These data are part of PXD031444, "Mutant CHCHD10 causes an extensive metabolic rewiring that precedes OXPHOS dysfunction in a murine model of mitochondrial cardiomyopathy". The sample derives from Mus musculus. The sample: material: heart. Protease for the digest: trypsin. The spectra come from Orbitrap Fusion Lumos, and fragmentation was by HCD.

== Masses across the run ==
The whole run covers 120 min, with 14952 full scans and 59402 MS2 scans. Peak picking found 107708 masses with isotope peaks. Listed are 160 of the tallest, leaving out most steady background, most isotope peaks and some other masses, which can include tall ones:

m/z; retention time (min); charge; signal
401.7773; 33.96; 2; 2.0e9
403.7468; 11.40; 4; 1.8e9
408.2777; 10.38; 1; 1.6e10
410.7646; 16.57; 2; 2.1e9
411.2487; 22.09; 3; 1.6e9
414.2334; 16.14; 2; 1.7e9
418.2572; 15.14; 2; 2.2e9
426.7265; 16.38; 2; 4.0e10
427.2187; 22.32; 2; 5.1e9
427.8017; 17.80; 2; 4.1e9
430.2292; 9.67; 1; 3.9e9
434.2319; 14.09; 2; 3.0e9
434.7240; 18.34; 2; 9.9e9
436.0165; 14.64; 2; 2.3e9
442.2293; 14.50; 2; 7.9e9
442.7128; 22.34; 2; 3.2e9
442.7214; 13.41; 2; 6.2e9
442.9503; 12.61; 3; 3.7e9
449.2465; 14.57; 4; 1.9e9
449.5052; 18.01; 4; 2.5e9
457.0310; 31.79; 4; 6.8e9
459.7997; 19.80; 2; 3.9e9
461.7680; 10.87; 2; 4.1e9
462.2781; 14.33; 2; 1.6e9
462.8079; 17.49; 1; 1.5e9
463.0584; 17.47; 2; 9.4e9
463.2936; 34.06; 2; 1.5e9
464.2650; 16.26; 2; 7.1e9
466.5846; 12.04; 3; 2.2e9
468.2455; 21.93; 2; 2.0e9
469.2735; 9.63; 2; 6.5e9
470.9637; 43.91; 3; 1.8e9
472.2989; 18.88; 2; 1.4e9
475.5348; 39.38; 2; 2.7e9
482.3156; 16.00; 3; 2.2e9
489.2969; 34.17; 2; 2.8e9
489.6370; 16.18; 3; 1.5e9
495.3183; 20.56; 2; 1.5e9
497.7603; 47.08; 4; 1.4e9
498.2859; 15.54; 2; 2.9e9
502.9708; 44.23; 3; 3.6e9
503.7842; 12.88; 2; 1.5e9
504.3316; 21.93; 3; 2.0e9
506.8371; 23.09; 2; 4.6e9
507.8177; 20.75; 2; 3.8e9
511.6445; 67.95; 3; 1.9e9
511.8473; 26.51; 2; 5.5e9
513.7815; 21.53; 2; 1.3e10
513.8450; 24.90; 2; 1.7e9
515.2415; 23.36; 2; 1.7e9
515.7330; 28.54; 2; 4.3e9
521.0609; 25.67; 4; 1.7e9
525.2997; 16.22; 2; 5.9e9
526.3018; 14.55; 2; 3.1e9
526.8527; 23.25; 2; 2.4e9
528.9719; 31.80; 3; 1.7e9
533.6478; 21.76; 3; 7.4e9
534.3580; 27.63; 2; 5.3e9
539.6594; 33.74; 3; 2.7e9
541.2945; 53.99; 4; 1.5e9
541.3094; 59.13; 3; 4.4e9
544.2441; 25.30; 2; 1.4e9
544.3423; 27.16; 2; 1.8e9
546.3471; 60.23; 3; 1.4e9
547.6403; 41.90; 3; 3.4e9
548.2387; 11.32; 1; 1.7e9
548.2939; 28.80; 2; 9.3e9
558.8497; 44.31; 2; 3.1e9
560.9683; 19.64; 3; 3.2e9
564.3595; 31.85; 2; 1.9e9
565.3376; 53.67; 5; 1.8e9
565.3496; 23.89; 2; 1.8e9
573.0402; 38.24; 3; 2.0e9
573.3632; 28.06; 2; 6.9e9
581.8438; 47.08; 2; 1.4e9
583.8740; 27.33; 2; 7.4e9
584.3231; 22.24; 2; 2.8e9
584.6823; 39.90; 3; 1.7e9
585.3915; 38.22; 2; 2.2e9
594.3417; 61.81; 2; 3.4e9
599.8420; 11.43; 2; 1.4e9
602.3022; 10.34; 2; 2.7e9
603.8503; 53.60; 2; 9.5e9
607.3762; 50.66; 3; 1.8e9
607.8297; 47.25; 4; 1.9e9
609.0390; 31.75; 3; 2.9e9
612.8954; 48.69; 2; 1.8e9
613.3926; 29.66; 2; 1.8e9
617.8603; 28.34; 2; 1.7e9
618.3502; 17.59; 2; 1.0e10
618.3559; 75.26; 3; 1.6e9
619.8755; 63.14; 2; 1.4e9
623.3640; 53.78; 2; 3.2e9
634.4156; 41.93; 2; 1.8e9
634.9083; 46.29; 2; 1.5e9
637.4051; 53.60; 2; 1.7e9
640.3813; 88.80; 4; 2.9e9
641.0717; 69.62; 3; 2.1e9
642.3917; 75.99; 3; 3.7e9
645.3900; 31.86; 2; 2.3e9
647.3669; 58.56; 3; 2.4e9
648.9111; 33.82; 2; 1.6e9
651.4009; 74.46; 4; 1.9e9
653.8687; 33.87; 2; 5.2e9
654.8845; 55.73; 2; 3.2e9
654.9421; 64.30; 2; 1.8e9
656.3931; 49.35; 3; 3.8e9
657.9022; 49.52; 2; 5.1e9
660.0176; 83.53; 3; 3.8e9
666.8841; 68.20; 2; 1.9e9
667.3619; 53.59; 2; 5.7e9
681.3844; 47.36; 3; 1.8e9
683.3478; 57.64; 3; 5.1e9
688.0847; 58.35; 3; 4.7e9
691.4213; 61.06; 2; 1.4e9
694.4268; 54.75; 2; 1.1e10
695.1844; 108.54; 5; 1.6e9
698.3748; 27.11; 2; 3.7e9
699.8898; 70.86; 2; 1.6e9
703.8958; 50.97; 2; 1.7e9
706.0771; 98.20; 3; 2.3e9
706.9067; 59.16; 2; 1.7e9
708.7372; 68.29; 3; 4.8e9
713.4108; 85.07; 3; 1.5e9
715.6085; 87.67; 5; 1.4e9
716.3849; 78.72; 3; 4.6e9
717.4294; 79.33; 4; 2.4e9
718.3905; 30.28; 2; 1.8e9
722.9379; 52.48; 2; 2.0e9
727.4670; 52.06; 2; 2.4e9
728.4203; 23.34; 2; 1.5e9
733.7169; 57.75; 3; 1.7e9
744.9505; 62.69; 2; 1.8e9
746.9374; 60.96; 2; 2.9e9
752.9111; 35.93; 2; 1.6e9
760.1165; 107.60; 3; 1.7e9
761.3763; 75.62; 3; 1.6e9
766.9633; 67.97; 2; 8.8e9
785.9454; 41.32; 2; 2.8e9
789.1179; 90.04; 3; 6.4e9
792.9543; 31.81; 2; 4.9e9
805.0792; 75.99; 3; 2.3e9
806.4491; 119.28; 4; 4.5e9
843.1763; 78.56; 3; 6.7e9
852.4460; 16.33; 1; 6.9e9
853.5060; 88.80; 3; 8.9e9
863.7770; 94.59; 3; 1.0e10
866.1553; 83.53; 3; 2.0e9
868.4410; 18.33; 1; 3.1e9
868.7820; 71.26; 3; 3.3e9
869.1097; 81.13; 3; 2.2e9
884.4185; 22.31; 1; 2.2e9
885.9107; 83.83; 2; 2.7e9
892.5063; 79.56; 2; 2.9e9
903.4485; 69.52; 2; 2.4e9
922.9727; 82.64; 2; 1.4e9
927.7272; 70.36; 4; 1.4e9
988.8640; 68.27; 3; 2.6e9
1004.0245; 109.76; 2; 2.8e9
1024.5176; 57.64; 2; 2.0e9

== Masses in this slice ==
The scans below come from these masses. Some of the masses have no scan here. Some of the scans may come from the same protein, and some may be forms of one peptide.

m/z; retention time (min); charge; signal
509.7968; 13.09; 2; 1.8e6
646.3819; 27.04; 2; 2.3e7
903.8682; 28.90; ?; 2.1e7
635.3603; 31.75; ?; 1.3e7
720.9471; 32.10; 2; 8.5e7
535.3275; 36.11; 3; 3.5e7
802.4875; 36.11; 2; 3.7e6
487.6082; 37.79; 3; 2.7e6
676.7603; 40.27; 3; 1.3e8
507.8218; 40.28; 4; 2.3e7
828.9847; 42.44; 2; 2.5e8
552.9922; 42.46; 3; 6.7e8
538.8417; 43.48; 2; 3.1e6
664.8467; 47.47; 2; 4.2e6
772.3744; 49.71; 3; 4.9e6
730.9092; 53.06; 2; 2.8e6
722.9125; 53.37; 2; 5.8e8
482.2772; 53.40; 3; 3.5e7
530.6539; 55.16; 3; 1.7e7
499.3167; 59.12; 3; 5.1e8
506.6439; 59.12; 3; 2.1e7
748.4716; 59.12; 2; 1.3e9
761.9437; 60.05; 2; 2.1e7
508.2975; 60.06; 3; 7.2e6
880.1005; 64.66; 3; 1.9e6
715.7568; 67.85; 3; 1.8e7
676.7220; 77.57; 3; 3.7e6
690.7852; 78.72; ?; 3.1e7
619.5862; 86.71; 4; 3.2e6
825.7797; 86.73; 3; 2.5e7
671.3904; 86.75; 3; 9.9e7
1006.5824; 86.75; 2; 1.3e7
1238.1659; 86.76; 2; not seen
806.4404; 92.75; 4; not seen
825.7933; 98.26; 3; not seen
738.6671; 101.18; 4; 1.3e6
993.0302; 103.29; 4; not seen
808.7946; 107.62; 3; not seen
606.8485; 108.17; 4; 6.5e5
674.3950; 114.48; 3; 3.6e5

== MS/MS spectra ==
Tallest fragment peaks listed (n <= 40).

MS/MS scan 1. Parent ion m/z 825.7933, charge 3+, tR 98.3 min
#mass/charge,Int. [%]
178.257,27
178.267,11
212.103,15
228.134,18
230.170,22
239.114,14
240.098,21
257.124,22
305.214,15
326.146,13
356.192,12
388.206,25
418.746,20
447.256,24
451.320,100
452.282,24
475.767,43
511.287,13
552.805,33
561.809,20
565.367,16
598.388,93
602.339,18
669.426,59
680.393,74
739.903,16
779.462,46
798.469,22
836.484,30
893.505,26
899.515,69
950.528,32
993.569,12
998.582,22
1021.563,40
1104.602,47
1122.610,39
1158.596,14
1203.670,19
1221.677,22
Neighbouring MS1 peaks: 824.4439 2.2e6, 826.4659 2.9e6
Fragment assignments: 451.320 is y1 +K[+304.2071]; 598.388 is y2 +F; 669.426 is y3 +A; 798.469 is y4 +E; 899.515 is y5 +T; 998.582 is y6 +V; 452.282 is b1 +[+304.2071]-F; 565.367 is b2 +L; 680.393 is b3 +D; 779.462 is b4 +V; 836.484 is b5 +G; 893.505 is b6 +G; 950.528 is b7 +G; 1021.563 is b8 +A; 1122.610 is b9 +T; 1221.677 is b10 +V; 1104.602 is b9-H2O; 1203.670 is b10-H2O; 993.569 is a8; 228.134 is int. VQ; 257.124 is int. QQ; 356.192 is int. VQQ; 305.214 is tag ion
Peptide matches:
1) [+304.2071]-FLDVGGGATVQQVTEAFK[+304.2071]	very high, 99%

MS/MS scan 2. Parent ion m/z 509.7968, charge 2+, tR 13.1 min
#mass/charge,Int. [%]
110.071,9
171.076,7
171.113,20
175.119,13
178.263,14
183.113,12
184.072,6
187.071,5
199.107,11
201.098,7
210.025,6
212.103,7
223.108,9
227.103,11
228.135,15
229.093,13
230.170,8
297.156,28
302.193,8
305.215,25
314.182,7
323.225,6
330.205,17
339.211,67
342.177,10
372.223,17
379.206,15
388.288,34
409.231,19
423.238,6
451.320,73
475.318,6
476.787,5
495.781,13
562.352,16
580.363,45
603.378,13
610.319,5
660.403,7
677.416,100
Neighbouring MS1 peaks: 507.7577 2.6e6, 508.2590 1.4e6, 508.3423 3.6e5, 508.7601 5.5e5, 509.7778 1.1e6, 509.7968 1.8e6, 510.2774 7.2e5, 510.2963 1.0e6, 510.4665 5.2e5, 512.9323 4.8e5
Fragment assignments: 451.320 is y1 +K[+304.2071]; 580.363 is y2 +E; 677.416 is y3 +P; 171.113 is b2 +LG; 228.135 is b3 +G; 342.177 is b4 +N; 562.352 is y2-H2O; 314.182 is a4; 229.093 is int. GGN; 305.215 is tag ion
Peptide matches:
1) LGGNPEK[+304.2071]	high, 95%

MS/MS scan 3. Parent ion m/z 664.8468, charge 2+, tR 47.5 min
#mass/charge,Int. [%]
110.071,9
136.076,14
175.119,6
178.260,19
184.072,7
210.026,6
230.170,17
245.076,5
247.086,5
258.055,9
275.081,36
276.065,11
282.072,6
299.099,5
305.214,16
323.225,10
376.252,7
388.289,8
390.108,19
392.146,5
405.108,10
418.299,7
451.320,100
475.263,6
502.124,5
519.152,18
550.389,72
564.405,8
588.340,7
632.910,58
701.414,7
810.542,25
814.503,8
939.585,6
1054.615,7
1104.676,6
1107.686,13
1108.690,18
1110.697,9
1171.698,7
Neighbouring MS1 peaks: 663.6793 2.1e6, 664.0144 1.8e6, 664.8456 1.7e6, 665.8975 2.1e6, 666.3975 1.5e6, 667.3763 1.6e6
Fragment assignments: 451.320 is y1 +K[+304.2071]; 550.389 is y2 +V; 810.542 is y4 +FL; 939.585 is y5 +E; 1054.615 is y6 +D; 275.081 is b2 +NC[+57.0215]; 390.108 is b3 +D; 519.152 is b4 +E; 258.055 is b2-NH3; 502.124 is b4-NH3; 247.086 is a2; 245.076 is int. DE; 276.065 is int. C[+57.0215]D; 392.146 is int. DEF; 405.108 is int. C[+57.0215]DE; 305.214 is tag ion
Peptide matches:
1) NC[+57.0215]DEFLVK[+304.2071]	very high, 99%

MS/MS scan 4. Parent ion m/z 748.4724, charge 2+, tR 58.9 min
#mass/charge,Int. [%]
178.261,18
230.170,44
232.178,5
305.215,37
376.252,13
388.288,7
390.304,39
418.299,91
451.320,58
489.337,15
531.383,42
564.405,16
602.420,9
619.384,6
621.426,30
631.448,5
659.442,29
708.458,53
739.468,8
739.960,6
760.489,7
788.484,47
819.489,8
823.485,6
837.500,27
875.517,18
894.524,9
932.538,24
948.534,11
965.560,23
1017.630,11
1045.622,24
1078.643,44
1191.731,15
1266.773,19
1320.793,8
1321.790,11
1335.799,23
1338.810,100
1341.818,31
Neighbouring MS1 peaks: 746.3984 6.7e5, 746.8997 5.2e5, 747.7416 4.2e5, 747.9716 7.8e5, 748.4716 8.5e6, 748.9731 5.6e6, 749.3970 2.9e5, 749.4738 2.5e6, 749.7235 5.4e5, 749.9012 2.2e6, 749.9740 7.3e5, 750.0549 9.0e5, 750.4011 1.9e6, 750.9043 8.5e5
Fragment assignments: 451.320 is y1 +K[+304.2071]; 564.405 is y2 +L; 621.426 is y3 +G; 708.458 is y4 +S; 837.500 is y5 +E; 965.560 is y6 +Q; 1078.643 is y7 +L; 418.299 is b1 +[+304.2071]-I; 531.383 is b2 +L; 659.442 is b3 +Q; 788.484 is b4 +E; 875.517 is b5 +S; 932.538 is b6 +G; 1045.622 is b7 +L; 819.489 is y5-H2O; 948.534 is y6-NH3; 390.304 is a1; 631.448 is a3; 760.489 is a4; 1017.630 is a7; 739.468 is p-H2O++; 739.960 is p-NH3++; 305.215 is tag ion
Peptide matches:
1) [+304.2071]-ILQESGLK[+304.2071]	high, 90%

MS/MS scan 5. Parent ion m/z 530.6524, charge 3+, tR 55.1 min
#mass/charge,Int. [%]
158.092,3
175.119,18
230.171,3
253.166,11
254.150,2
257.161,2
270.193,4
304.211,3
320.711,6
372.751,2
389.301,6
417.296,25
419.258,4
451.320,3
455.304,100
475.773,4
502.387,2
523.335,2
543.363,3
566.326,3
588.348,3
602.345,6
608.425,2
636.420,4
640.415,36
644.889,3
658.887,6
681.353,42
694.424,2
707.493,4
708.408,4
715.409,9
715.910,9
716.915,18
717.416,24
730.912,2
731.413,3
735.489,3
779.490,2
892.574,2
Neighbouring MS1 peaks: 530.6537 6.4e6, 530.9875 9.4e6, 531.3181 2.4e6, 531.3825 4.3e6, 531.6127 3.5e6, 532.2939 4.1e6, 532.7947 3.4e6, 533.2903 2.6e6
Fragment assignments: 175.119 is y1 +R; 543.363 is y5; 640.415 is y6 +P; 320.711 is y6++; 455.304 is y8++ +LR; 419.258 is b1 +[+304.2071]-N; 566.326 is b2 +F; 681.353 is b3 +D; 475.773 is b5++ +LR; 602.345 is b8++ +PGV; 658.887 is b9++ +I; 158.092 is y1-NH3; 257.161 is y2-NH3; 779.490 is y7-NH3; 892.574 is y8-NH3; 254.150 is int. PGV; 270.193 is int. LR
Peptide matches:
1) [+304.2071]-NFDLRPGVIVR	very high, 99%

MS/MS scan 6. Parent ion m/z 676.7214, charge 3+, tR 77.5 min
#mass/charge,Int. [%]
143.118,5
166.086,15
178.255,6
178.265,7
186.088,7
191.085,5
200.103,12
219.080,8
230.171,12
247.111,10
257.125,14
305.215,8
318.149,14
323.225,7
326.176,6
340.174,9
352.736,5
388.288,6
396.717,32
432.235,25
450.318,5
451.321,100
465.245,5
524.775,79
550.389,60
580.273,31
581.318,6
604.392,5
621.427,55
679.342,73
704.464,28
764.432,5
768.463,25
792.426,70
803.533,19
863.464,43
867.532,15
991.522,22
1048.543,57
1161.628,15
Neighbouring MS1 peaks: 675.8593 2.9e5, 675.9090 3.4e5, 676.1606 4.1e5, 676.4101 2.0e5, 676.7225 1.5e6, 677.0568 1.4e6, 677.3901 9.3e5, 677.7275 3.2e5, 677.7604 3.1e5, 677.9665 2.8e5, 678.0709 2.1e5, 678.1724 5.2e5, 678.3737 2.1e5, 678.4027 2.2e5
Fragment assignments: 451.321 is y1 +K[+304.2071]; 550.389 is y2 +V; 621.427 is y3 +A; 768.463 is y4 +M[+15.9949]; 867.532 is y5 +V; 465.245 is b1 +[+304.2071]-C[+57.0215]; 580.273 is b2 +D; 679.342 is b3 +V; 792.426 is b4 +I; 863.464 is b5 +A; 991.522 is b6 +Q; 1048.543 is b7 +G; 1161.628 is b8 +I; 704.464 is y4-CH4SO; 803.533 is y5-CH4SO; 764.432 is a4; 186.088 is int. QG; 191.085 is int. M[+15.9949]A-CO; 200.103 is int. AQ; 219.080 is int. M[+15.9949]A; 247.111 is int. VM[+15.9949]; 257.125 is int. AQG; 318.149 is int. VM[+15.9949]A; 305.215 is tag ion
Peptide matches:
1) [+304.2071]-C[+57.0215]DVIAQGIVM[+15.9949]AVK[+304.2071]	very high, 99%

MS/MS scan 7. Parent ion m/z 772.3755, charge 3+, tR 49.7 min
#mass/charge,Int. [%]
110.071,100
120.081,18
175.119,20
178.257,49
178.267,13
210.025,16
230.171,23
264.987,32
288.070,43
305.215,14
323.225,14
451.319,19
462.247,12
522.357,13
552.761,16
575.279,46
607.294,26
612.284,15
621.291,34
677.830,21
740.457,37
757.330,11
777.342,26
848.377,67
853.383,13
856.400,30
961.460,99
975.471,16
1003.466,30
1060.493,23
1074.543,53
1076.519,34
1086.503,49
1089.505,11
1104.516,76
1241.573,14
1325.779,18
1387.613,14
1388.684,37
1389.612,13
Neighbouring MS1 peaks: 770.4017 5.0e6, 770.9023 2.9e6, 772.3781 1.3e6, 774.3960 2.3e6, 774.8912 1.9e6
Fragment assignments: 175.119 is y1 +R; 575.279 is y5; 777.342 is y7 +SD; 848.377 is y8 +A; 961.460 is y9 +L; 1074.543 is y10 +L; 757.330 is b6; 856.400 is b7 +V; 1003.466 is b8 +F; 1104.516 is b9 +T; 552.761 is b9++; 1241.573 is b10 +H; 621.291 is b10++; 677.830 is b11++ +L; 1086.503 is b9-H2O; 612.284 is b10-H2O++; 975.471 is a8; 1076.519 is a9; 110.071 is imm. H; 120.081 is imm. F
Peptide matches:
1) C[+57.0215]EDRPVVFTHLLASDSESPR	very high, 99%

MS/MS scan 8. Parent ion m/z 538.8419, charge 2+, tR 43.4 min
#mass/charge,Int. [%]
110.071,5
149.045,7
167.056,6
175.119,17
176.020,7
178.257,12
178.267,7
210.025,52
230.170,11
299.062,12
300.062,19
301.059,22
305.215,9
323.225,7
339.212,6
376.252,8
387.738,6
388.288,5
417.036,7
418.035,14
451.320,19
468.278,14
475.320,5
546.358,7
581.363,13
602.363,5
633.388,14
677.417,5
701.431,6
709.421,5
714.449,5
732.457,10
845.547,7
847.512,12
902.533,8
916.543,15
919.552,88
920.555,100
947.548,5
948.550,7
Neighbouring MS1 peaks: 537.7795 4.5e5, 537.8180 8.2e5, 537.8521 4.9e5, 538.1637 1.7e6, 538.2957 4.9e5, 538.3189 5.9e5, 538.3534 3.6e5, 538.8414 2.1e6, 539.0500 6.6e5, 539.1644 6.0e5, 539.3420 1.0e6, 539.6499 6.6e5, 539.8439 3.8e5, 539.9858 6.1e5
Fragment assignments: 175.119 is y1 +R; 602.363 is y6; 701.431 is y7 +V; 376.252 is b1 +[+304.2071]-A; 475.320 is b2 +V; 546.358 is b3 +A; 633.388 is b4 +S; 732.457 is b5 +V; 845.547 is b6 +L; 714.449 is b5-H2O; 305.215 is tag ion
Peptide matches:
1) [+304.2071]-AVASVLGR	high, 90%

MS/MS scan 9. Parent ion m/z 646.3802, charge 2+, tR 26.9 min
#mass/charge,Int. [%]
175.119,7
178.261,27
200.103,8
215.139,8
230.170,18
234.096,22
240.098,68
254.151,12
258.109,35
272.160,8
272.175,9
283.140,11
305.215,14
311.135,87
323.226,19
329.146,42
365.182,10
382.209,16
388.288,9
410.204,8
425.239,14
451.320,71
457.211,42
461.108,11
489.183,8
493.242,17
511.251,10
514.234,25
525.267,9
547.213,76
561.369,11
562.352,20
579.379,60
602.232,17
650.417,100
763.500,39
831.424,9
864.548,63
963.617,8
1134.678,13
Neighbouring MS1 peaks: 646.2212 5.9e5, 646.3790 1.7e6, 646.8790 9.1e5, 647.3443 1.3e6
Fragment assignments: 451.320 is y1 +K[+304.2071]; 579.379 is y2 +Q; 650.417 is y3 +A; 763.500 is y4 +L; 864.548 is y5 +T; 963.617 is y6 +V; 258.109 is b2 +EQ; 329.146 is b3 +A; 561.369 is y2-H2O; 562.352 is y2-NH3; 240.098 is b2-H2O; 311.135 is b3-H2O; 410.204 is b4-H2O; 511.251 is b5-H2O; 200.103 is int. QA; 215.139 is int. TL; 254.151 is int. AVT-H2O; 272.160 is int. AVT; 305.215 is tag ion
Peptide matches:
1) EQAVTLAQK[+304.2071]	very high, 99%

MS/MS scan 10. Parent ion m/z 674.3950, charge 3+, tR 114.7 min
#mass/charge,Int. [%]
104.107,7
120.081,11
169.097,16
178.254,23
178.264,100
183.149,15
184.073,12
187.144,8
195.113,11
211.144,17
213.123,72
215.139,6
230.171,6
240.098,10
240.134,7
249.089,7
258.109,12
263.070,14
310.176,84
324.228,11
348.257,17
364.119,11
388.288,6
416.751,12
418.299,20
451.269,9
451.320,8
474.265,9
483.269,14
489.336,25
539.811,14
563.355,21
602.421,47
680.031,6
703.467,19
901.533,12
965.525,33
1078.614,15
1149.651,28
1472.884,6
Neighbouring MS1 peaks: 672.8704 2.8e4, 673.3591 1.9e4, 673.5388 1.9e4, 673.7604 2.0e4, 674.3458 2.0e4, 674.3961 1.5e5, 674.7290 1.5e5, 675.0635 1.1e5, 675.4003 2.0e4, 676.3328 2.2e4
Fragment assignments: 213.123 is y2 +PP; 310.176 is y3 +P; 418.299 is b1 +[+304.2071]-I; 489.336 is b2 +A; 602.421 is b3 +L; 703.467 is b4 +T; 965.525 is b6 +M[+15.9949]D; 1078.614 is b7 +L; 1149.651 is b8 +A; 1472.884 is b11 +PLL; 195.113 is y2-H2O; 901.533 is b6-CH4SO; 169.097 is int. AP; 183.149 is int. PL-CO; 187.144 is int. LT-CO; 211.144 is int. PL; 215.139 is int. LT; 240.134 is int. PAA; 249.089 is int. TM[+15.9949]; 263.070 is int. M[+15.9949]D; 324.228 is int. PLL; 364.119 is int. TM[+15.9949]D; 563.355 is int. PLLPAA
Peptide matches:
1) [+304.2071]-IALTM[+15.9949]DLAPLLPAAPPP	very high, 99%

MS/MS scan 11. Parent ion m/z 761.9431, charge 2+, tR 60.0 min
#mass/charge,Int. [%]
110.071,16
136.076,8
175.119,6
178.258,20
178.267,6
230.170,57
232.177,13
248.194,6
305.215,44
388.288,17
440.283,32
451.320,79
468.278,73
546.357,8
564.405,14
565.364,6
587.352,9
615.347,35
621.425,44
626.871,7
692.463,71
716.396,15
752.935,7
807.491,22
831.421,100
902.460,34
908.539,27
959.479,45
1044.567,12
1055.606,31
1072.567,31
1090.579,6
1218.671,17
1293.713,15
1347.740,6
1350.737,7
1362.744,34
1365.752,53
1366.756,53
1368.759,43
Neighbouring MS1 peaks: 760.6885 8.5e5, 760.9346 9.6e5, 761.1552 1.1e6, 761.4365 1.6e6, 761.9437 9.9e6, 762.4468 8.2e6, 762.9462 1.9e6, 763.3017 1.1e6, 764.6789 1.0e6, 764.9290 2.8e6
Fragment assignments: 451.320 is y1 +K[+304.2071]; 564.405 is y2 +L; 621.425 is y3 +G; 692.463 is y4 +A; 807.491 is y5 +D; 908.539 is y6 +T; 1055.606 is y7 +F; 468.278 is b1 +[+304.2071]-Y; 615.347 is b2 +F; 716.396 is b3 +T; 831.421 is b4 +D; 902.460 is b5 +A; 959.479 is b6 +G; 1072.567 is b7 +L; 440.283 is a1; 587.352 is a2; 1044.567 is a7; 752.935 is p-H2O++; 136.076 is imm. Y; 305.215 is tag ion
Peptide matches:
1) [+304.2071]-YFTDAGLK[+304.2071]	very high, 99%

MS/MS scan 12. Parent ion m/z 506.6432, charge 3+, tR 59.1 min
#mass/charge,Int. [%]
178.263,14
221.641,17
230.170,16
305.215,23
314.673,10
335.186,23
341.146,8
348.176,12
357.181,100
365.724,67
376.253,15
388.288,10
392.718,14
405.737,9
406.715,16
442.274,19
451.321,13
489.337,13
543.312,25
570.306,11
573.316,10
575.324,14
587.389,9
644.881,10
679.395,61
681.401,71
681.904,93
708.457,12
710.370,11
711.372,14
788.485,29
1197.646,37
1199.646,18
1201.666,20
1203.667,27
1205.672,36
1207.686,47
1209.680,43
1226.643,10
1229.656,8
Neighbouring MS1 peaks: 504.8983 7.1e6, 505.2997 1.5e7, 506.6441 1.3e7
Fragment assignments: 451.321 is y1 +K[+304.2071]; 708.457 is y4 +SGL; 376.253 is b1 +[+304.2071]-A; 489.337 is b2 +L; 305.215 is tag ion
Peptide matches:
1) [+304.2071]-ALIADSGLK[+304.2071] + a sodium ion in place of a proton (+21.982 Da) (site open)	low, 40%

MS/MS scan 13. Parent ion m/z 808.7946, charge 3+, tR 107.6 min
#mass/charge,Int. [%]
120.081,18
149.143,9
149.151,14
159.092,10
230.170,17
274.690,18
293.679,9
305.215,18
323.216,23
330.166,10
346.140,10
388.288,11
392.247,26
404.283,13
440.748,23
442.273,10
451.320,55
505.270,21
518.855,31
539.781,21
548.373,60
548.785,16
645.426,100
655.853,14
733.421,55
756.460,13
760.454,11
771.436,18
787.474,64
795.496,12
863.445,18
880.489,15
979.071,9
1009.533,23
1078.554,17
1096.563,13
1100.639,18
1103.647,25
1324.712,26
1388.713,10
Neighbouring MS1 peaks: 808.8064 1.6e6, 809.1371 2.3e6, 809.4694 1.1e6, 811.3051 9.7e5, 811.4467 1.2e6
Fragment assignments: 451.320 is y1 +K[+304.2071]; 548.373 is y2 +P; 274.690 is y2++; 645.426 is y3 +P; 323.216 is y3++; 392.247 is b1 +[+304.2071]-S; 733.421 is b4 +PPF; 880.489 is b5 +F; 1009.533 is b6 +E; 1096.563 is b7 +S; 756.460 is y4-NH3; 1078.554 is b7-H2O; 330.166 is int. ESL; 120.081 is imm. F; 305.215 is tag ion
Peptide matches:
1) [+304.2071]-SPPFFESLTLDLQPPK[+304.2071]	very high, 99%

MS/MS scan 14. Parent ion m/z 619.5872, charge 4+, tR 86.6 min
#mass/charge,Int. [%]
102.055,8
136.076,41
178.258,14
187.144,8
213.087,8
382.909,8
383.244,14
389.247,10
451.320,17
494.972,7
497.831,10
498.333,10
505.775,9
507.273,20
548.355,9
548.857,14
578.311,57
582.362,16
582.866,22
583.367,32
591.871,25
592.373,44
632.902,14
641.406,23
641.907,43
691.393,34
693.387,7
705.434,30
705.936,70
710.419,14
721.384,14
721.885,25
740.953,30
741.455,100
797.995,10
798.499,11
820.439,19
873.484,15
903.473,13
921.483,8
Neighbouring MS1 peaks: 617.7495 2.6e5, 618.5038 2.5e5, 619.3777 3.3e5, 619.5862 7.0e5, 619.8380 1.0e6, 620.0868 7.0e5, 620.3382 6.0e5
Fragment assignments: 451.320 is y1 +K[+304.2071]; 582.362 is y2 +M; 710.419 is y3 +Q; 873.484 is y4 +Y; 505.775 is y5++ +H; 721.384 is y9++; 507.273 is b2 +[+304.2071]-SD; 578.311 is b3 +A; 691.393 is b4 +L; 820.439 is b5 +E; 921.483 is b6 +T; 693.387 is y3-NH3; 903.473 is b6-H2O; 102.055 is imm. E; 136.076 is imm. Y; 721.885 is y9++ isotope
Peptide matches:
1) [+304.2071]-SDALETLGFLNHYQMK[+304.2071]	very high, 99%

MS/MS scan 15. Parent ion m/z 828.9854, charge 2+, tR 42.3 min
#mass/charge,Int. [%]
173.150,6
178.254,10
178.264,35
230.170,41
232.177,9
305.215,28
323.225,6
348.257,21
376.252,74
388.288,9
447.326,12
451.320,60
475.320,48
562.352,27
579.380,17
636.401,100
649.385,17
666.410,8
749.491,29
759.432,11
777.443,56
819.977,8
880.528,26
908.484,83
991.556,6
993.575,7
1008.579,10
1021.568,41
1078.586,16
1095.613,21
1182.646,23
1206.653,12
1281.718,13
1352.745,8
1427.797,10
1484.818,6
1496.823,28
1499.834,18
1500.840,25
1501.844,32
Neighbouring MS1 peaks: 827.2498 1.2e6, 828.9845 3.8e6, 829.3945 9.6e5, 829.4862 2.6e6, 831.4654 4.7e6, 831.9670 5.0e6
Fragment assignments: 451.320 is y1 +K[+304.2071]; 579.380 is y2 +Q; 636.401 is y3 +G; 749.491 is y4 +I; 880.528 is y5 +M; 1008.579 is y6 +Q; 1095.613 is y7 +S; 1182.646 is y8 +S; 1281.718 is y9 +V; 376.252 is b1 +[+304.2071]-A; 475.320 is b2 +V; 562.352 is b3 +S; 649.385 is b4 +S; 777.443 is b5 +Q; 908.484 is b6 +M; 1021.568 is b7 +I; 1078.586 is b8 +G; 1206.653 is b9 +Q; 991.556 is y6-NH3; 759.432 is b5-H2O; 348.257 is a1; 447.326 is a2; 993.575 is a7; 819.977 is p-H2O++; 305.215 is tag ion
Peptide matches:
1) [+304.2071]-AVSSQMIGQK[+304.2071]	very high, 99%

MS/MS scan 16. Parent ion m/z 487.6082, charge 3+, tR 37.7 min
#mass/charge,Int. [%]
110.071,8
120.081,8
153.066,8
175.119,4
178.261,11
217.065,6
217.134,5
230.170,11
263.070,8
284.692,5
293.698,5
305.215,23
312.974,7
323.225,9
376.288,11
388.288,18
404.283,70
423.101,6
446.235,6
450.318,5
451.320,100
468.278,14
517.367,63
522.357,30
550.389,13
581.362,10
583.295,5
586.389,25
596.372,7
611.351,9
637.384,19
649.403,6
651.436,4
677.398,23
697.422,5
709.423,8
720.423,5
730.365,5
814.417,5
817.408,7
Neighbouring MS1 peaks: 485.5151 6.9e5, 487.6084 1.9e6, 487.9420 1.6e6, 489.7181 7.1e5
Fragment assignments: 451.320 is y1 +K[+304.2071]; 522.357 is y2 +A; 637.384 is y3 +D; 404.283 is b1 +[+304.2071]-V; 517.367 is b2 +L; 677.398 is b3 +C[+57.0215]; 720.423 is y4-CH4SO; 376.288 is a1; 649.403 is a3; 263.070 is int. M[+15.9949]D; 423.101 is int. C[+57.0215]M[+15.9949]D; 305.215 is tag ion
Peptide matches:
1) [+304.2071]-VLC[+57.0215]M[+15.9949]DAK[+304.2071]	very high, 99%

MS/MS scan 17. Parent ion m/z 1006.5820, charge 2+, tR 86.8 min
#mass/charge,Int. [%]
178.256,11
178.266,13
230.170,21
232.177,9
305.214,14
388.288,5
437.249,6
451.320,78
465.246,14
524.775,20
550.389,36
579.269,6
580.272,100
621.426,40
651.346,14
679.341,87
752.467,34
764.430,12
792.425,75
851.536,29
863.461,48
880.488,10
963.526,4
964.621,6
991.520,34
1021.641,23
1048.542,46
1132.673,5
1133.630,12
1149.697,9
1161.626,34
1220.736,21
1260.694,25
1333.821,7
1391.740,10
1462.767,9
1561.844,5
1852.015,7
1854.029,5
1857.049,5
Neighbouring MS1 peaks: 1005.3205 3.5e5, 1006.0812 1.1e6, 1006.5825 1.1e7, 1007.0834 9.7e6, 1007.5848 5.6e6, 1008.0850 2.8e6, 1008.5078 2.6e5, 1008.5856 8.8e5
Against scan 6, this peptide measures about 15.99 Da lighter. The peaks in common include that scan's b4, b5, b6, b7, b8, y1, y2 and y3. Shifted by that mass: scan 6's y4 to 752.467, y5 to 851.536.
Fragment assignments: 451.320 is y1 +K[+304.2071]; 550.389 is y2 +V; 621.426 is y3 +A; 752.467 is y4 +M; 851.536 is y5 +V; 964.621 is y6 +I; 1021.641 is y7 +G; 1149.697 is y8 +Q; 1220.736 is y9 +A; 1333.821 is y10 +I; 465.246 is b1 +[+304.2071]-C[+57.0215]; 580.272 is b2 +D; 679.341 is b3 +V; 792.425 is b4 +I; 863.461 is b5 +A; 991.520 is b6 +Q; 1048.542 is b7 +G; 1161.626 is b8 +I; 1260.694 is b9 +V; 1391.740 is b10 +M; 1462.767 is b11 +A; 1561.844 is b12 +V; 1132.673 is y8-NH3; 437.249 is a1; 651.346 is a3; 764.430 is a4; 963.526 is a6; 1133.630 is a8; 305.214 is tag ion
Peptide matches:
1) [+304.2071]-C[+57.0215]DVIAQGIVMAVK[+304.2071]	very high, 99%

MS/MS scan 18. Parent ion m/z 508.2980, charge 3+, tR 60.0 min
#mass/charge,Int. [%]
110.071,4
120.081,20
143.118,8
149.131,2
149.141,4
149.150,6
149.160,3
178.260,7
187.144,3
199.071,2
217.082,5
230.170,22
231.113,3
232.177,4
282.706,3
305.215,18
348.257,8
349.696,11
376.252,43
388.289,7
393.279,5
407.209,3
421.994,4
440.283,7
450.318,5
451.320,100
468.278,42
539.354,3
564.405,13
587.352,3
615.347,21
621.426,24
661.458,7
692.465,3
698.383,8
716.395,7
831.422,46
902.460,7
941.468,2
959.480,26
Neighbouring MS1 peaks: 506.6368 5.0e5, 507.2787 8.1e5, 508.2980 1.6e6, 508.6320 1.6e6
Same neutral mass as scan 11, at another charge and at about the same time. Recurring here: that scan's b3, b4, b5, b6, y1, y2, y3 and y4.
Fragment assignments: 451.320 is y1 +K[+304.2071]; 564.405 is y2 +L; 282.706 is y2++; 621.426 is y3 +G; 692.465 is y4 +A; 468.278 is b1 +[+304.2071]-Y; 615.347 is b2 +F; 716.395 is b3 +T; 831.422 is b4 +D; 902.460 is b5 +A; 959.480 is b6 +G; 698.383 is b3-H2O; 941.468 is b6-H2O; 440.283 is a1; 587.352 is a2; 199.071 is int. TD-H2O; 217.082 is int. TD; 120.081 is imm. F; 305.215 is tag ion
Peptide matches:
1) [+304.2071]-YFTDAGLK[+304.2071]	very high, 99%

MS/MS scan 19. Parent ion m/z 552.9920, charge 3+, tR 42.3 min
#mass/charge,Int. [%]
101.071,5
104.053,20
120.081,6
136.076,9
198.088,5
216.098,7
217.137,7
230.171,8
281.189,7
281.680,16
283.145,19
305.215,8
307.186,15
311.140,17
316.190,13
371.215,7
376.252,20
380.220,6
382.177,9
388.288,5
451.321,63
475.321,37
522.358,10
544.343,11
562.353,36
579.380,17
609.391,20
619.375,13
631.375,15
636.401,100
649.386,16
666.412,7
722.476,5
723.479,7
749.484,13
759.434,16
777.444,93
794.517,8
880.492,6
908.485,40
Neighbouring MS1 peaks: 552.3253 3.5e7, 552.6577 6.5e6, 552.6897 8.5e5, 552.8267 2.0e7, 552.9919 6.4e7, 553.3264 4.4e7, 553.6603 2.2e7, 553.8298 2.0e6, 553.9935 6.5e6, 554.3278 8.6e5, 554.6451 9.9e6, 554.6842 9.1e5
The same neutral mass as scan 15, at another charge and at about the same time. Recurring here: that scan's b3, b4, b5, b6, y1, y2, y3 and y4.
Fragment assignments: 451.321 is y1 +K[+304.2071]; 579.380 is y2 +Q; 636.401 is y3 +G; 749.484 is y4 +I; 376.252 is b1 +[+304.2071]-A; 475.321 is b2 +V; 562.353 is b3 +S; 649.386 is b4 +S; 777.444 is b5 +Q; 908.485 is b6 +M; 281.680 is y2-NH3++; 619.375 is y3-NH3; 544.343 is b3-H2O; 631.375 is b4-H2O; 759.434 is b5-H2O; 880.492 is a6; 198.088 is int. SQ-H2O; 216.098 is int. SQ; 101.071 is imm. Q; 104.053 is imm. M; 305.215 is tag ion
Peptide matches:
1) [+304.2071]-AVSSQMIGQK[+304.2071]	very high, 99%

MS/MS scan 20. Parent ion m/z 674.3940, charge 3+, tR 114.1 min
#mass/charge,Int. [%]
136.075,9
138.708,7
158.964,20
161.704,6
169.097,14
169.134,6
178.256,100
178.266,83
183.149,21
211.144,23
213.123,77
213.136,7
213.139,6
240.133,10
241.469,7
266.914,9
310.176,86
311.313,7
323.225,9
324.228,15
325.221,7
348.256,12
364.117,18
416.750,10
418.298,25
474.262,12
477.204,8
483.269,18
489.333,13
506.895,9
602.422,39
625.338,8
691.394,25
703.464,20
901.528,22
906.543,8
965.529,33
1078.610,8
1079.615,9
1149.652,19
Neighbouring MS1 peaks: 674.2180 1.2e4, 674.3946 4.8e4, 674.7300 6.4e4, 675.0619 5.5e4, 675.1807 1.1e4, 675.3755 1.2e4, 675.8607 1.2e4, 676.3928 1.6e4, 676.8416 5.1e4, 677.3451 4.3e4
Same precursor as scan 10. The peaks in common include that scan's b2, b3, b4, b6, b7, b8, y2 and y3.
Fragment assignments: 213.123 is y2 +PP; 310.176 is y3 +P; 418.298 is b1 +[+304.2071]-I; 489.333 is b2 +A; 602.422 is b3 +L; 703.464 is b4 +T; 965.529 is b6 +M[+15.9949]D; 1078.610 is b7 +L; 1149.652 is b8 +A; 901.528 is b6-CH4SO; 240.133 is int. PAA; 324.228 is int. PLL; 364.117 is int. TM[+15.9949]D; 477.204 is int. LTM[+15.9949]D; 1079.615 is b7 isotope
Peptide matches:
1) [+304.2071]-IALTM[+15.9949]DLAPLLPAAPPP	very high, 99%

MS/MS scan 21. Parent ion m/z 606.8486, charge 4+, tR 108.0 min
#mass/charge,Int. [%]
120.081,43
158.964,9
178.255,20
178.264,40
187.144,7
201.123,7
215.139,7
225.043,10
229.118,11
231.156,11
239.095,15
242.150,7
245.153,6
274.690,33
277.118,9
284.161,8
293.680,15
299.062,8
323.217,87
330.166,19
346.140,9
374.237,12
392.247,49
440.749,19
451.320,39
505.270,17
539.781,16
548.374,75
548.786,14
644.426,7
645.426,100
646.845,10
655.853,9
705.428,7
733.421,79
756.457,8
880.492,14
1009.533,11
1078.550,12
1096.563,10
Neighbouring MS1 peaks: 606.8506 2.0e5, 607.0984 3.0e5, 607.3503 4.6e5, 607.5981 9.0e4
The same neutral mass as scan 13, at another charge and at about the same time. The peaks in common include that scan's b5, b6, b7, y1, y2, y2++, y3 and y3++.
Fragment assignments: 451.320 is y1 +K[+304.2071]; 548.374 is y2 +P; 274.690 is y2++; 645.426 is y3 +P; 323.217 is y3++; 392.247 is b1 +[+304.2071]-S; 733.421 is b4 +PPF; 880.492 is b5 +F; 1009.533 is b6 +E; 1096.563 is b7 +S; 756.457 is y4-NH3; 1078.550 is b7-H2O; 705.428 is a4; 187.144 is int. LT-CO; 201.123 is int. SL; 215.139 is int. LT; 229.118 is int. LD; 242.150 is int. LQ; 277.118 is int. FE; 330.166 is int. ESL; 120.081 is imm. F
Peptide matches:
1) [+304.2071]-SPPFFESLTLDLQPPK[+304.2071]	very high, 99%

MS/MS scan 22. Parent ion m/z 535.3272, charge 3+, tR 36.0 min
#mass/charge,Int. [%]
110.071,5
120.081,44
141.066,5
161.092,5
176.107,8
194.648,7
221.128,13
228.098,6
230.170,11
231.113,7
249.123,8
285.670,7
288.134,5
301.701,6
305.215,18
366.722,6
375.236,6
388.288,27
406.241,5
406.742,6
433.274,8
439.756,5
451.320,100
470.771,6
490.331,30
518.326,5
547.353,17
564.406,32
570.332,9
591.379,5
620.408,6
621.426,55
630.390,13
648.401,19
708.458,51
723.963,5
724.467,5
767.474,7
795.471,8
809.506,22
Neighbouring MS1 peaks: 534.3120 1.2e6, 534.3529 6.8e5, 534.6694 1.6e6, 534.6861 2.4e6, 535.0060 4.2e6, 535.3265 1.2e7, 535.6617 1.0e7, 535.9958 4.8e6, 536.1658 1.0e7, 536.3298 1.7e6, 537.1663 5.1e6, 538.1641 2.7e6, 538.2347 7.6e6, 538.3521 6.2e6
Fragment assignments: 451.320 is y1 +K[+304.2071]; 564.406 is y2 +L; 621.426 is y3 +G; 708.458 is y4 +S; 809.506 is y5 +T; 490.331 is b2 +GK[+304.2071]; 547.353 is b3 +G; 648.401 is b4 +T; 795.471 is b5 +F; 630.390 is b4-H2O; 439.756 is b6-H2O++; 620.408 is a4; 767.474 is a5; 221.128 is int. TF-CO; 231.113 is int. TF-H2O; 249.123 is int. TF; 591.379 is int. K[+304.2071]GT; 120.081 is imm. F; 305.215 is tag ion
Peptide matches:
1) GK[+304.2071]GTFTSGLK[+304.2071]	very high, 99%

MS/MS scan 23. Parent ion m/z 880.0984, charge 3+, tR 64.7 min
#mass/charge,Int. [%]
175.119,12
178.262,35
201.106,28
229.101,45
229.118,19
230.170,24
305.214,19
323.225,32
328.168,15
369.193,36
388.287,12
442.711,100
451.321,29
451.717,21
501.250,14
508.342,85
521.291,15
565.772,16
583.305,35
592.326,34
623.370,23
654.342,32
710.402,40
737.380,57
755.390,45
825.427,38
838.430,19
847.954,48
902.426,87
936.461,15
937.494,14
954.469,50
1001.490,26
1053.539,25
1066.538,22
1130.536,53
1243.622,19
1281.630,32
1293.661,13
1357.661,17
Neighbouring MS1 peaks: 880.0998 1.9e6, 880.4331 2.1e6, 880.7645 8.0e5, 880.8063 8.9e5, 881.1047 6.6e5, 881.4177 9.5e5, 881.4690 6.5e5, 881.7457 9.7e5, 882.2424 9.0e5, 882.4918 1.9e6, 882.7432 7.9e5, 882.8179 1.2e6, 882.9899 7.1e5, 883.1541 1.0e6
Fragment assignments: 451.321 is y1 +K[+304.2071]; 508.342 is y2 +G; 623.370 is y3 +D; 710.402 is y4 +S; 825.427 is y5 +D; 954.469 is y6 +E; 1053.539 is y7 +V; 1281.630 is y9 +PM; 583.305 is b2 +[+304.2071]-YD; 654.342 is b3 +A; 755.390 is b4 +T; 902.426 is b5 +M[+15.9949]; 1001.490 is b6 +V; 1130.536 is b7 +E; 1243.622 is b8 +I; 1357.661 is b9 +N; 936.461 is y6-H2O; 737.380 is b4-H2O; 838.430 is b5-CH4SO; 937.494 is b6-CH4SO; 1066.538 is b7-CH4SO; 1293.661 is b9-CH4SO; 201.106 is int. PM-CO; 229.101 is int. PM; 229.118 is int. VE; 328.168 is int. PMV; 305.214 is tag ion
Peptide matches:
1) [+304.2071]-YDATM[+15.9949]VEINPMVEDSDGK[+304.2071]	very high, 99%

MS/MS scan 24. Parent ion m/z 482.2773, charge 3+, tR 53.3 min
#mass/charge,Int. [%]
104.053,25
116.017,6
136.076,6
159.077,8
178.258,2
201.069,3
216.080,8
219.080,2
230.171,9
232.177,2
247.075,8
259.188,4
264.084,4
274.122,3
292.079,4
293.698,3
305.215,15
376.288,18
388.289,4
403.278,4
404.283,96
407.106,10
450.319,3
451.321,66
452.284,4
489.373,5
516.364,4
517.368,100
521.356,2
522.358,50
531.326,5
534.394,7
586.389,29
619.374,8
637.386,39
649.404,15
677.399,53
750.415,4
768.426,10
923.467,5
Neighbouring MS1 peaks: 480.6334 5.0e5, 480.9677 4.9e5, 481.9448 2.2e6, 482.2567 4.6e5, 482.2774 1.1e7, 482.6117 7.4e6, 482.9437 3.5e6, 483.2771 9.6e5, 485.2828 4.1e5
Relative to scan 16, the neutral mass is about 15.99 Da lighter. Shared peaks include that scan's b1, b2, b3, y1, y2 and y3.
Fragment assignments: 451.321 is y1 +K[+304.2071]; 522.358 is y2 +A; 637.386 is y3 +D; 768.426 is y4 +M; 404.283 is b1 +[+304.2071]-V; 517.368 is b2 +L; 677.399 is b3 +C[+57.0215]; 923.467 is b5 +MD; 619.374 is y3-H2O; 750.415 is y4-H2O; 376.288 is a1; 489.373 is a2; 649.404 is a3; 219.080 is int. MD-CO; 247.075 is int. MD; 264.084 is int. C[+57.0215]M-CO; 274.122 is int. LC[+57.0215]; 292.079 is int. C[+57.0215]M; 407.106 is int. C[+57.0215]MD; 104.053 is imm. M; 305.215 is tag ion
Peptide matches:
1) [+304.2071]-VLC[+57.0215]MDAK[+304.2071]	very high, 99%

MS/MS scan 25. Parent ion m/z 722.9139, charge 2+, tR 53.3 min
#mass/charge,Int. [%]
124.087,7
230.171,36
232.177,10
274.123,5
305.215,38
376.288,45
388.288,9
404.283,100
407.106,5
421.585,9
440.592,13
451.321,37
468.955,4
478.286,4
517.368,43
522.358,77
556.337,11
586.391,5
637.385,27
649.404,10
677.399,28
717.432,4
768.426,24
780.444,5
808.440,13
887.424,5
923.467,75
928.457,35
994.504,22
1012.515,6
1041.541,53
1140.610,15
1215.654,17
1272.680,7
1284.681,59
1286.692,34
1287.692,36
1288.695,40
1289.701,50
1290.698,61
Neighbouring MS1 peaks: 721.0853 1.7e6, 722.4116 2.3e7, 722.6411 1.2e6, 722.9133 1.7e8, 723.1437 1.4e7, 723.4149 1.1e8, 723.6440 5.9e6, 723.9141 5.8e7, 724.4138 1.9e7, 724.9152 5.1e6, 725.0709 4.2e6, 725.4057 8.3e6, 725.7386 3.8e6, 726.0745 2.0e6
The same neutral mass as scan 24, in a different charge state and at about the same time. The peaks in common include that scan's b1, b2, b3, b5, y1, y2, y3 and y4.
Fragment assignments: 451.321 is y1 +K[+304.2071]; 522.358 is y2 +A; 637.385 is y3 +D; 768.426 is y4 +M; 928.457 is y5 +C[+57.0215]; 1041.541 is y6 +L; 404.283 is b1 +[+304.2071]-V; 517.368 is b2 +L; 677.399 is b3 +C[+57.0215]; 808.440 is b4 +M; 923.467 is b5 +D; 994.504 is b6 +A; 376.288 is a1; 649.404 is a3; 780.444 is a4; 274.123 is int. LC[+57.0215]; 407.106 is int. C[+57.0215]MD; 305.215 is tag ion
Peptide matches:
1) [+304.2071]-VLC[+57.0215]MDAK[+304.2071]	very high, 99%

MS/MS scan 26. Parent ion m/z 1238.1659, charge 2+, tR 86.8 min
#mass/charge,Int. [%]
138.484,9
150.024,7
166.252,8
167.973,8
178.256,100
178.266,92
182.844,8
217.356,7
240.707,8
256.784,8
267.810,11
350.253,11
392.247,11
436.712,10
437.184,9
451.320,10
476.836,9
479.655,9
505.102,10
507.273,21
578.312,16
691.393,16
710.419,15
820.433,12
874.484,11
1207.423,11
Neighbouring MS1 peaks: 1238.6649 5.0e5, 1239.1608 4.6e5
Same neutral mass as scan 14, in a different charge state and at about the same time. Shared peaks include scan 14's b2, b3, b4, b5, y1 and y3.
Fragment assignments: 451.320 is y1 +K[+304.2071]; 710.419 is y3 +QM; 392.247 is b1 +[+304.2071]-S; 507.273 is b2 +D; 578.312 is b3 +A; 691.393 is b4 +L; 820.433 is b5 +E
Peptide matches:
1) [+304.2071]-SDALETLGFLNHYQMK[+304.2071]	high, 90%

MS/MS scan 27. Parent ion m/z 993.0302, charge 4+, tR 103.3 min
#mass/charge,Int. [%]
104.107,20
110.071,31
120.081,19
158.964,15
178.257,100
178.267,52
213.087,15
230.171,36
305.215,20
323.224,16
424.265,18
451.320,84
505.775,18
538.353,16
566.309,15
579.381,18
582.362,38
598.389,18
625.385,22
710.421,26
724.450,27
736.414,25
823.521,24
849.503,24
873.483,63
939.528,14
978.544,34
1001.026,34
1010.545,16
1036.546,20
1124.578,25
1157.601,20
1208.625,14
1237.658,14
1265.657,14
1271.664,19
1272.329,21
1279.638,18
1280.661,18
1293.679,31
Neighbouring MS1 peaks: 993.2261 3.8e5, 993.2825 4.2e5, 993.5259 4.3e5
Compared with scan 14, the neutral mass is about 1493.77 Da heavier. The peaks in common include scan 14's y1, y2, y3, y4 and y5++.
Fragment assignments: 451.320 is y1 +K[+304.2071]; 582.362 is y2 +M; 710.421 is y3 +Q; 873.483 is y4 +Y; 1010.545 is y5 +H; 505.775 is y5++; 1124.578 is y6 +N; 1237.658 is y7 +L; 566.309 is b3 +[+304.2071]-SSS; 736.414 is b5 +GL; 849.503 is b6 +L; 978.544 is b7 +E; 1279.638 is b9 +WD; 1001.026 is b13++; 1036.546 is b14++ +A; 1157.601 is b16++ +LE; 110.071 is imm. H; 120.081 is imm. F; 305.215 is tag ion
Peptide matches:
1) [+304.2071]-SSSGLLEWDSK[+304.2071]SDALETLGFLNHYQMK[+304.2071]	very high, 99%

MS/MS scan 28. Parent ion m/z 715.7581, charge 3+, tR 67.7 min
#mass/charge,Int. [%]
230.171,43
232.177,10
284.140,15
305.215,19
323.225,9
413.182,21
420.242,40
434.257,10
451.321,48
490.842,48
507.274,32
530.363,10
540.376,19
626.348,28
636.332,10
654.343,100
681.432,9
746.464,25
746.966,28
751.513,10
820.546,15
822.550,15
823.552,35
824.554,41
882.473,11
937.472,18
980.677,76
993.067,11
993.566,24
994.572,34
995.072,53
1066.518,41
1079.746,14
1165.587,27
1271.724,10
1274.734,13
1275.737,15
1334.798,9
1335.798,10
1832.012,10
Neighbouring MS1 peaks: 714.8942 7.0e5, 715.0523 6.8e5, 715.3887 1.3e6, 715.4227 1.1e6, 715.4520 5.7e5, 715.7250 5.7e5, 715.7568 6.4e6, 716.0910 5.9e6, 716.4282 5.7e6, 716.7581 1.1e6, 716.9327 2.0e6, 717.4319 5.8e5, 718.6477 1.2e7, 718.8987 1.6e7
Fragment assignments: 451.321 is y1 +K[+304.2071]; 980.677 is y3 +PK[+304.2071]; 490.842 is y3++; 1079.746 is y4 +V; 540.376 is y4++; 746.464 is y7++ +PWE; 420.242 is b1 +[+304.2071]-D; 507.274 is b2 +S; 654.343 is b3 +F; 937.472 is b5 +PW; 1066.518 is b6 +E; 1165.587 is b7 +V; 636.332 is b3-H2O; 626.348 is a3; 284.140 is int. PW; 413.182 is int. PWE; 530.363 is int. PK[+304.2071]; 305.215 is tag ion; 746.966 is y7++ isotope
Peptide matches:
1) [+304.2071]-DSFPWEVPK[+304.2071]K[+304.2071]	very high, 99%

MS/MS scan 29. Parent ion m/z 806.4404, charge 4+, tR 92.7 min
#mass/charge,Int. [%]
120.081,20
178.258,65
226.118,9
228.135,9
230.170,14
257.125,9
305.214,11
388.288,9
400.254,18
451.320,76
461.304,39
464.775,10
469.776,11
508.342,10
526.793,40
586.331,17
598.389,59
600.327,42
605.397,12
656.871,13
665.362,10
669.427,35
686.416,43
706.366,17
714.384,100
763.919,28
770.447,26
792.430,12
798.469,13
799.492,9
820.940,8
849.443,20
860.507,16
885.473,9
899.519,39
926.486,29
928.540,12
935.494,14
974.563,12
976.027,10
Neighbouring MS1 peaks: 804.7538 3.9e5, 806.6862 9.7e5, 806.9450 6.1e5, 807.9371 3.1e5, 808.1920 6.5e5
Relative to scan 1, this peptide measures about 747.37 Da heavier. The peaks in common include that scan's y1, y2, y3, y4 and y5.
Fragment assignments: 451.320 is y1 +K[+304.2071]; 598.389 is y2 +F; 669.427 is y3 +A; 798.469 is y4 +E; 899.519 is y5 +T; 770.447 is b5; 469.776 is b7++ +PA; 526.793 is b8++ +N; 600.327 is b9++ +F; 656.871 is b10++ +L; 714.384 is b11++ +D; 763.919 is b12++ +V; 792.430 is b13++ +G; 820.940 is b14++ +G; 849.443 is b15++ +G; 935.494 is b17++ +AT; 926.486 is b17-H2O++; 976.027 is b18-H2O++; 228.135 is int. VQ; 257.125 is int. QQ; 120.081 is imm. F; 305.214 is tag ion
Peptide matches:
1) [+304.2071]-LHGGTPANFLDVGGGATVQQVTEAFK[+304.2071]	very high, 99%

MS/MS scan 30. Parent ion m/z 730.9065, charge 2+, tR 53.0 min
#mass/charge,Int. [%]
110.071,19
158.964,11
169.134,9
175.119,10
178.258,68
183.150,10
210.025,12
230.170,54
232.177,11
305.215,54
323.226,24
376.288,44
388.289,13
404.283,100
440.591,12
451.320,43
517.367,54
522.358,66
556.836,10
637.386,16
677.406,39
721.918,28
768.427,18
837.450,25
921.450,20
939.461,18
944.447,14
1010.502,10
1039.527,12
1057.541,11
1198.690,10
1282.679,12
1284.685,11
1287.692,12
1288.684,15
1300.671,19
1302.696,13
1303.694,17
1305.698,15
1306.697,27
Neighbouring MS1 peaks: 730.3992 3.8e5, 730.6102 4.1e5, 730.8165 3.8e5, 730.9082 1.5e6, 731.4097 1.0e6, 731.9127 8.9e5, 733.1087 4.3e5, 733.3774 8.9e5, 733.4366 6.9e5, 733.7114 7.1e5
Same neutral mass as scan 16, at another charge, but 15 min later. Shared peaks include scan 16's b1, b2, y1, y2 and y3.
Fragment assignments: 451.320 is y1 +K[+304.2071]; 522.358 is y2 +A; 637.386 is y3 +D; 944.447 is y5 +C[+57.0215]M[+15.9949]; 1057.541 is y6 +L; 404.283 is b1 +[+304.2071]-V; 517.367 is b2 +L; 939.461 is b5 +C[+57.0215]M[+15.9949]D; 1010.502 is b6 +A; 1039.527 is y6-H2O; 921.450 is b5-H2O; 376.288 is a1; 305.215 is tag ion
Peptide matches:
1) [+304.2071]-VLC[+57.0215]M[+15.9949]DAK[+304.2071]	very high, 99%

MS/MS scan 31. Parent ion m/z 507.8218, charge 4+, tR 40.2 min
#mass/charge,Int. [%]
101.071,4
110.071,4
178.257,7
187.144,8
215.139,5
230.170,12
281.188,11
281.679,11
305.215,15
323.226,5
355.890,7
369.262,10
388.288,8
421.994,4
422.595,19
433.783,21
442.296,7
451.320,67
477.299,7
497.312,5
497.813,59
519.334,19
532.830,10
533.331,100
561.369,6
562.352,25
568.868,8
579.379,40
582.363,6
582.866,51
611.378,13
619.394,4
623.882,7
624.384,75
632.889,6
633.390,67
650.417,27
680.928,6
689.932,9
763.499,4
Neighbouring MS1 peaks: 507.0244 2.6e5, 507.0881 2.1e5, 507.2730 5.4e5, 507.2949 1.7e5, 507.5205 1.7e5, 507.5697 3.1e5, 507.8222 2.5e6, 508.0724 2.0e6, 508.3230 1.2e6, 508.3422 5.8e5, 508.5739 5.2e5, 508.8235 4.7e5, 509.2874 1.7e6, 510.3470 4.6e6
Compared with scan 9, the neutral mass is about 736.51 Da heavier. Shared peaks include scan 9's y1, y2, y3 and y4.
Fragment assignments: 451.320 is y1 +K[+304.2071]; 579.379 is y2 +Q; 650.417 is y3 +A; 763.499 is y4 +L; 369.262 is b1++ +[+304.2071]-K[+304.2071]; 433.783 is b2++ +E; 497.813 is b3++ +Q; 533.331 is b4++ +A; 582.866 is b5++ +V; 633.390 is b6++ +T; 689.932 is b7++ +L; 561.369 is y2-H2O; 562.352 is y2-NH3; 281.679 is y2-NH3++; 624.384 is b6-H2O++; 680.928 is b7-H2O++; 187.144 is int. TL-CO; 215.139 is int. TL; 101.071 is imm. Q; 305.215 is tag ion
Peptide matches:
1) [+304.2071]-K[+304.2071]EQAVTLAQK[+304.2071]	very high, 99%

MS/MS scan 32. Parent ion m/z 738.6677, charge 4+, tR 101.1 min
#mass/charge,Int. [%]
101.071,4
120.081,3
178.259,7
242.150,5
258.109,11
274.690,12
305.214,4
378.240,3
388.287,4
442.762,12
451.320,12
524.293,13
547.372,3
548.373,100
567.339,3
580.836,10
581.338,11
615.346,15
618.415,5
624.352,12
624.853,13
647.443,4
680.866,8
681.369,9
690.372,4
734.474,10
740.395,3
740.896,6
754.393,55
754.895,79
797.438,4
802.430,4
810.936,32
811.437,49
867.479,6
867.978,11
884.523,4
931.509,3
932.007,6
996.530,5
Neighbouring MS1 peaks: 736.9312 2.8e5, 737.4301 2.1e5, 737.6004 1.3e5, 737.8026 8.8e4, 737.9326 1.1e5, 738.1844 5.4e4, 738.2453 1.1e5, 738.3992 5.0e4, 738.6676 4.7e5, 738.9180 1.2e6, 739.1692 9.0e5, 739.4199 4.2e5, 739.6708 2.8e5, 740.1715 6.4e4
Fragment assignments: 451.320 is y1 +K[+304.2071]; 548.373 is y2 +P; 274.690 is y2++; 647.443 is y3 +V; 734.474 is y4 +S; 618.415 is b3 +[+304.2071]-LSL; 378.240 is b4++ +H; 884.523 is b5 +E; 442.762 is b5++; 524.293 is b6++ +Y; 580.836 is b7++ +L; 624.352 is b8++ +S; 754.393 is b10++ +ME; 810.936 is b11++ +L; 867.479 is b12++ +L; 931.509 is b13++ +Q; 615.346 is b8-H2O++; 680.866 is b9-H2O++; 242.150 is int. LQ; 258.109 is int. QE; 101.071 is imm. Q; 305.214 is tag ion; 581.338 is b7++ isotope; 624.853 is b8++ isotope; 681.369 is b9-H2O++ isotope; 754.895 is b10++ isotope; 811.437 is b11++ isotope; 867.978 is b12++ isotope; 932.007 is b13++ isotope
Peptide matches:
1) [+304.2071]-LSLHEYLSMELLQEAGVSVPK[+304.2071]	very high, 99%

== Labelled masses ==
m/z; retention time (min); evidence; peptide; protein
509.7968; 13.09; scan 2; LGGNPEK[+304.2071]; Aco1
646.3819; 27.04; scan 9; EQAVTLAQK[+304.2071]; Sucla2
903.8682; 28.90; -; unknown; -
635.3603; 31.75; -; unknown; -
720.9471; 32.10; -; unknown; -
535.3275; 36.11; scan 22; GK[+304.2071]GTFTSGLK[+304.2071]; Sucla2
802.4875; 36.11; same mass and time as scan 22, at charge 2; GK[+304.2071]GTFTSGLK[+304.2071]; Sucla2
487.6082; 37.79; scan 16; [+304.2071]-VLC[+57.0215]M[+15.9949]DAK[+304.2071]; Sucla2
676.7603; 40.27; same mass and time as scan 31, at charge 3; [+304.2071]-K[+304.2071]EQAVTLAQK[+304.2071]; Sucla2
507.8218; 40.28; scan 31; [+304.2071]-K[+304.2071]EQAVTLAQK[+304.2071]; Sucla2
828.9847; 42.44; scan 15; [+304.2071]-AVSSQMIGQK[+304.2071]; Sucla2
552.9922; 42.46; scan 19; [+304.2071]-AVSSQMIGQK[+304.2071]; Sucla2
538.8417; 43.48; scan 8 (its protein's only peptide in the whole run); [+304.2071]-AVASVLGR; Abhd4 (rests on one peptide)
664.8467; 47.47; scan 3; NC[+57.0215]DEFLVK[+304.2071]; Aco1
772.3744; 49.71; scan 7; C[+57.0215]EDRPVVFTHLLASDSESPR; UPF0598 protein C8orf82 homolog (Q8VE95)
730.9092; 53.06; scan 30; [+304.2071]-VLC[+57.0215]M[+15.9949]DAK[+304.2071]; Sucla2
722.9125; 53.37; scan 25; [+304.2071]-VLC[+57.0215]MDAK[+304.2071]; Sucla2
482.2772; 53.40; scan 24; [+304.2071]-VLC[+57.0215]MDAK[+304.2071]; Sucla2
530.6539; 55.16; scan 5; [+304.2071]-NFDLRPGVIVR; Mat2a (or a close relative)
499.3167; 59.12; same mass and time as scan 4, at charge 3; [+304.2071]-ILQESGLK[+304.2071]; Blvrb
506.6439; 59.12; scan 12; [+304.2071]-ALIADSGLK[+304.2071], carrying a sodium ion in place of a proton (+21.982 Da) at an undetermined site (only a guess); Sucla2, if the peptide is right
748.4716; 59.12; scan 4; [+304.2071]-ILQESGLK[+304.2071]; Blvrb
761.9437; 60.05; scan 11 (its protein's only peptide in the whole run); [+304.2071]-YFTDAGLK[+304.2071]; Bzw2 (rests on one peptide)
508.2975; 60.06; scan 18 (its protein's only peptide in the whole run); [+304.2071]-YFTDAGLK[+304.2071]; Bzw2 (rests on one peptide)
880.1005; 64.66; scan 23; [+304.2071]-YDATM[+15.9949]VEINPMVEDSDGK[+304.2071]; Sucla2
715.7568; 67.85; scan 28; [+304.2071]-DSFPWEVPK[+304.2071]K[+304.2071]; Mat2a
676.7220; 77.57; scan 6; [+304.2071]-C[+57.0215]DVIAQGIVM[+15.9949]AVK[+304.2071]; Sucla2
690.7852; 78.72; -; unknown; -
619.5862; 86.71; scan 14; [+304.2071]-SDALETLGFLNHYQMK[+304.2071]; Hnrnpl
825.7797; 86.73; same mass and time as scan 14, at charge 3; [+304.2071]-SDALETLGFLNHYQMK[+304.2071]; Hnrnpl
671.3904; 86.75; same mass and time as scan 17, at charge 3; [+304.2071]-C[+57.0215]DVIAQGIVMAVK[+304.2071]; Sucla2
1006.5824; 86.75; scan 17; [+304.2071]-C[+57.0215]DVIAQGIVMAVK[+304.2071]; Sucla2
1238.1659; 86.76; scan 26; [+304.2071]-SDALETLGFLNHYQMK[+304.2071]; Hnrnpl
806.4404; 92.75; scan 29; [+304.2071]-LHGGTPANFLDVGGGATVQQVTEAFK[+304.2071]; Sucla2
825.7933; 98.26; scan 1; [+304.2071]-FLDVGGGATVQQVTEAFK[+304.2071]; Sucla2
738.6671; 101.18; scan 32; [+304.2071]-LSLHEYLSMELLQEAGVSVPK[+304.2071]; Sucla2
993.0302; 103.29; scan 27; [+304.2071]-SSSGLLEWDSK[+304.2071]SDALETLGFLNHYQMK[+304.2071]; Hnrnpl
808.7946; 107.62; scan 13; [+304.2071]-SPPFFESLTLDLQPPK[+304.2071]; Aco1
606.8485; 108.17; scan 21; [+304.2071]-SPPFFESLTLDLQPPK[+304.2071]; Aco1
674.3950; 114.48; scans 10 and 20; [+304.2071]-IALTM[+15.9949]DLAPLLPAAPPP; UPF0598 protein C8orf82 homolog (Q8VE95)

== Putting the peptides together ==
- Scans 1, 6, 9, 15, 16, 17, 19, 22, 23, 24, 25, 29, 30, 31 and 32: 10 peptides of Succinate--CoA ligase [ADP-forming] subunit beta, mitochondrial (Sucla2, Q9Z2I9). These scans cover residues 53-73, 107-116, 130-139, 216-225, 250-274, 337-362 and 384-396 of its 463 residues. Scan 12 may belong here too.
- Scans 2, 3, 13 and 21: 3 peptides of Cytoplasmic aconitate hydratase (Aco1, P28271). These scans cover residues 49-56, 107-113 and 645-660 of its 889 residues.
- Scans 5 and 28: 2 peptides of S-adenosylmethionine synthase isoform type-2 (Mat2a, Q3THS6). These scans cover residues 352-362 and 383-392 of its 395 residues. 1 of the peptides could also come from a close relative.
- Scans 7, 10 and 20: 2 peptides of UPF0598 protein C8orf82 homolog (Q8VE95). These scans cover residues 109-128 and 202-218 of its 218 residues.
- Scans 14, 26 and 27: 2 peptides of Heterogeneous nuclear ribonucleoprotein L (Hnrnpl, Q8R081). These scans cover residues 539-565 of its 586 residues.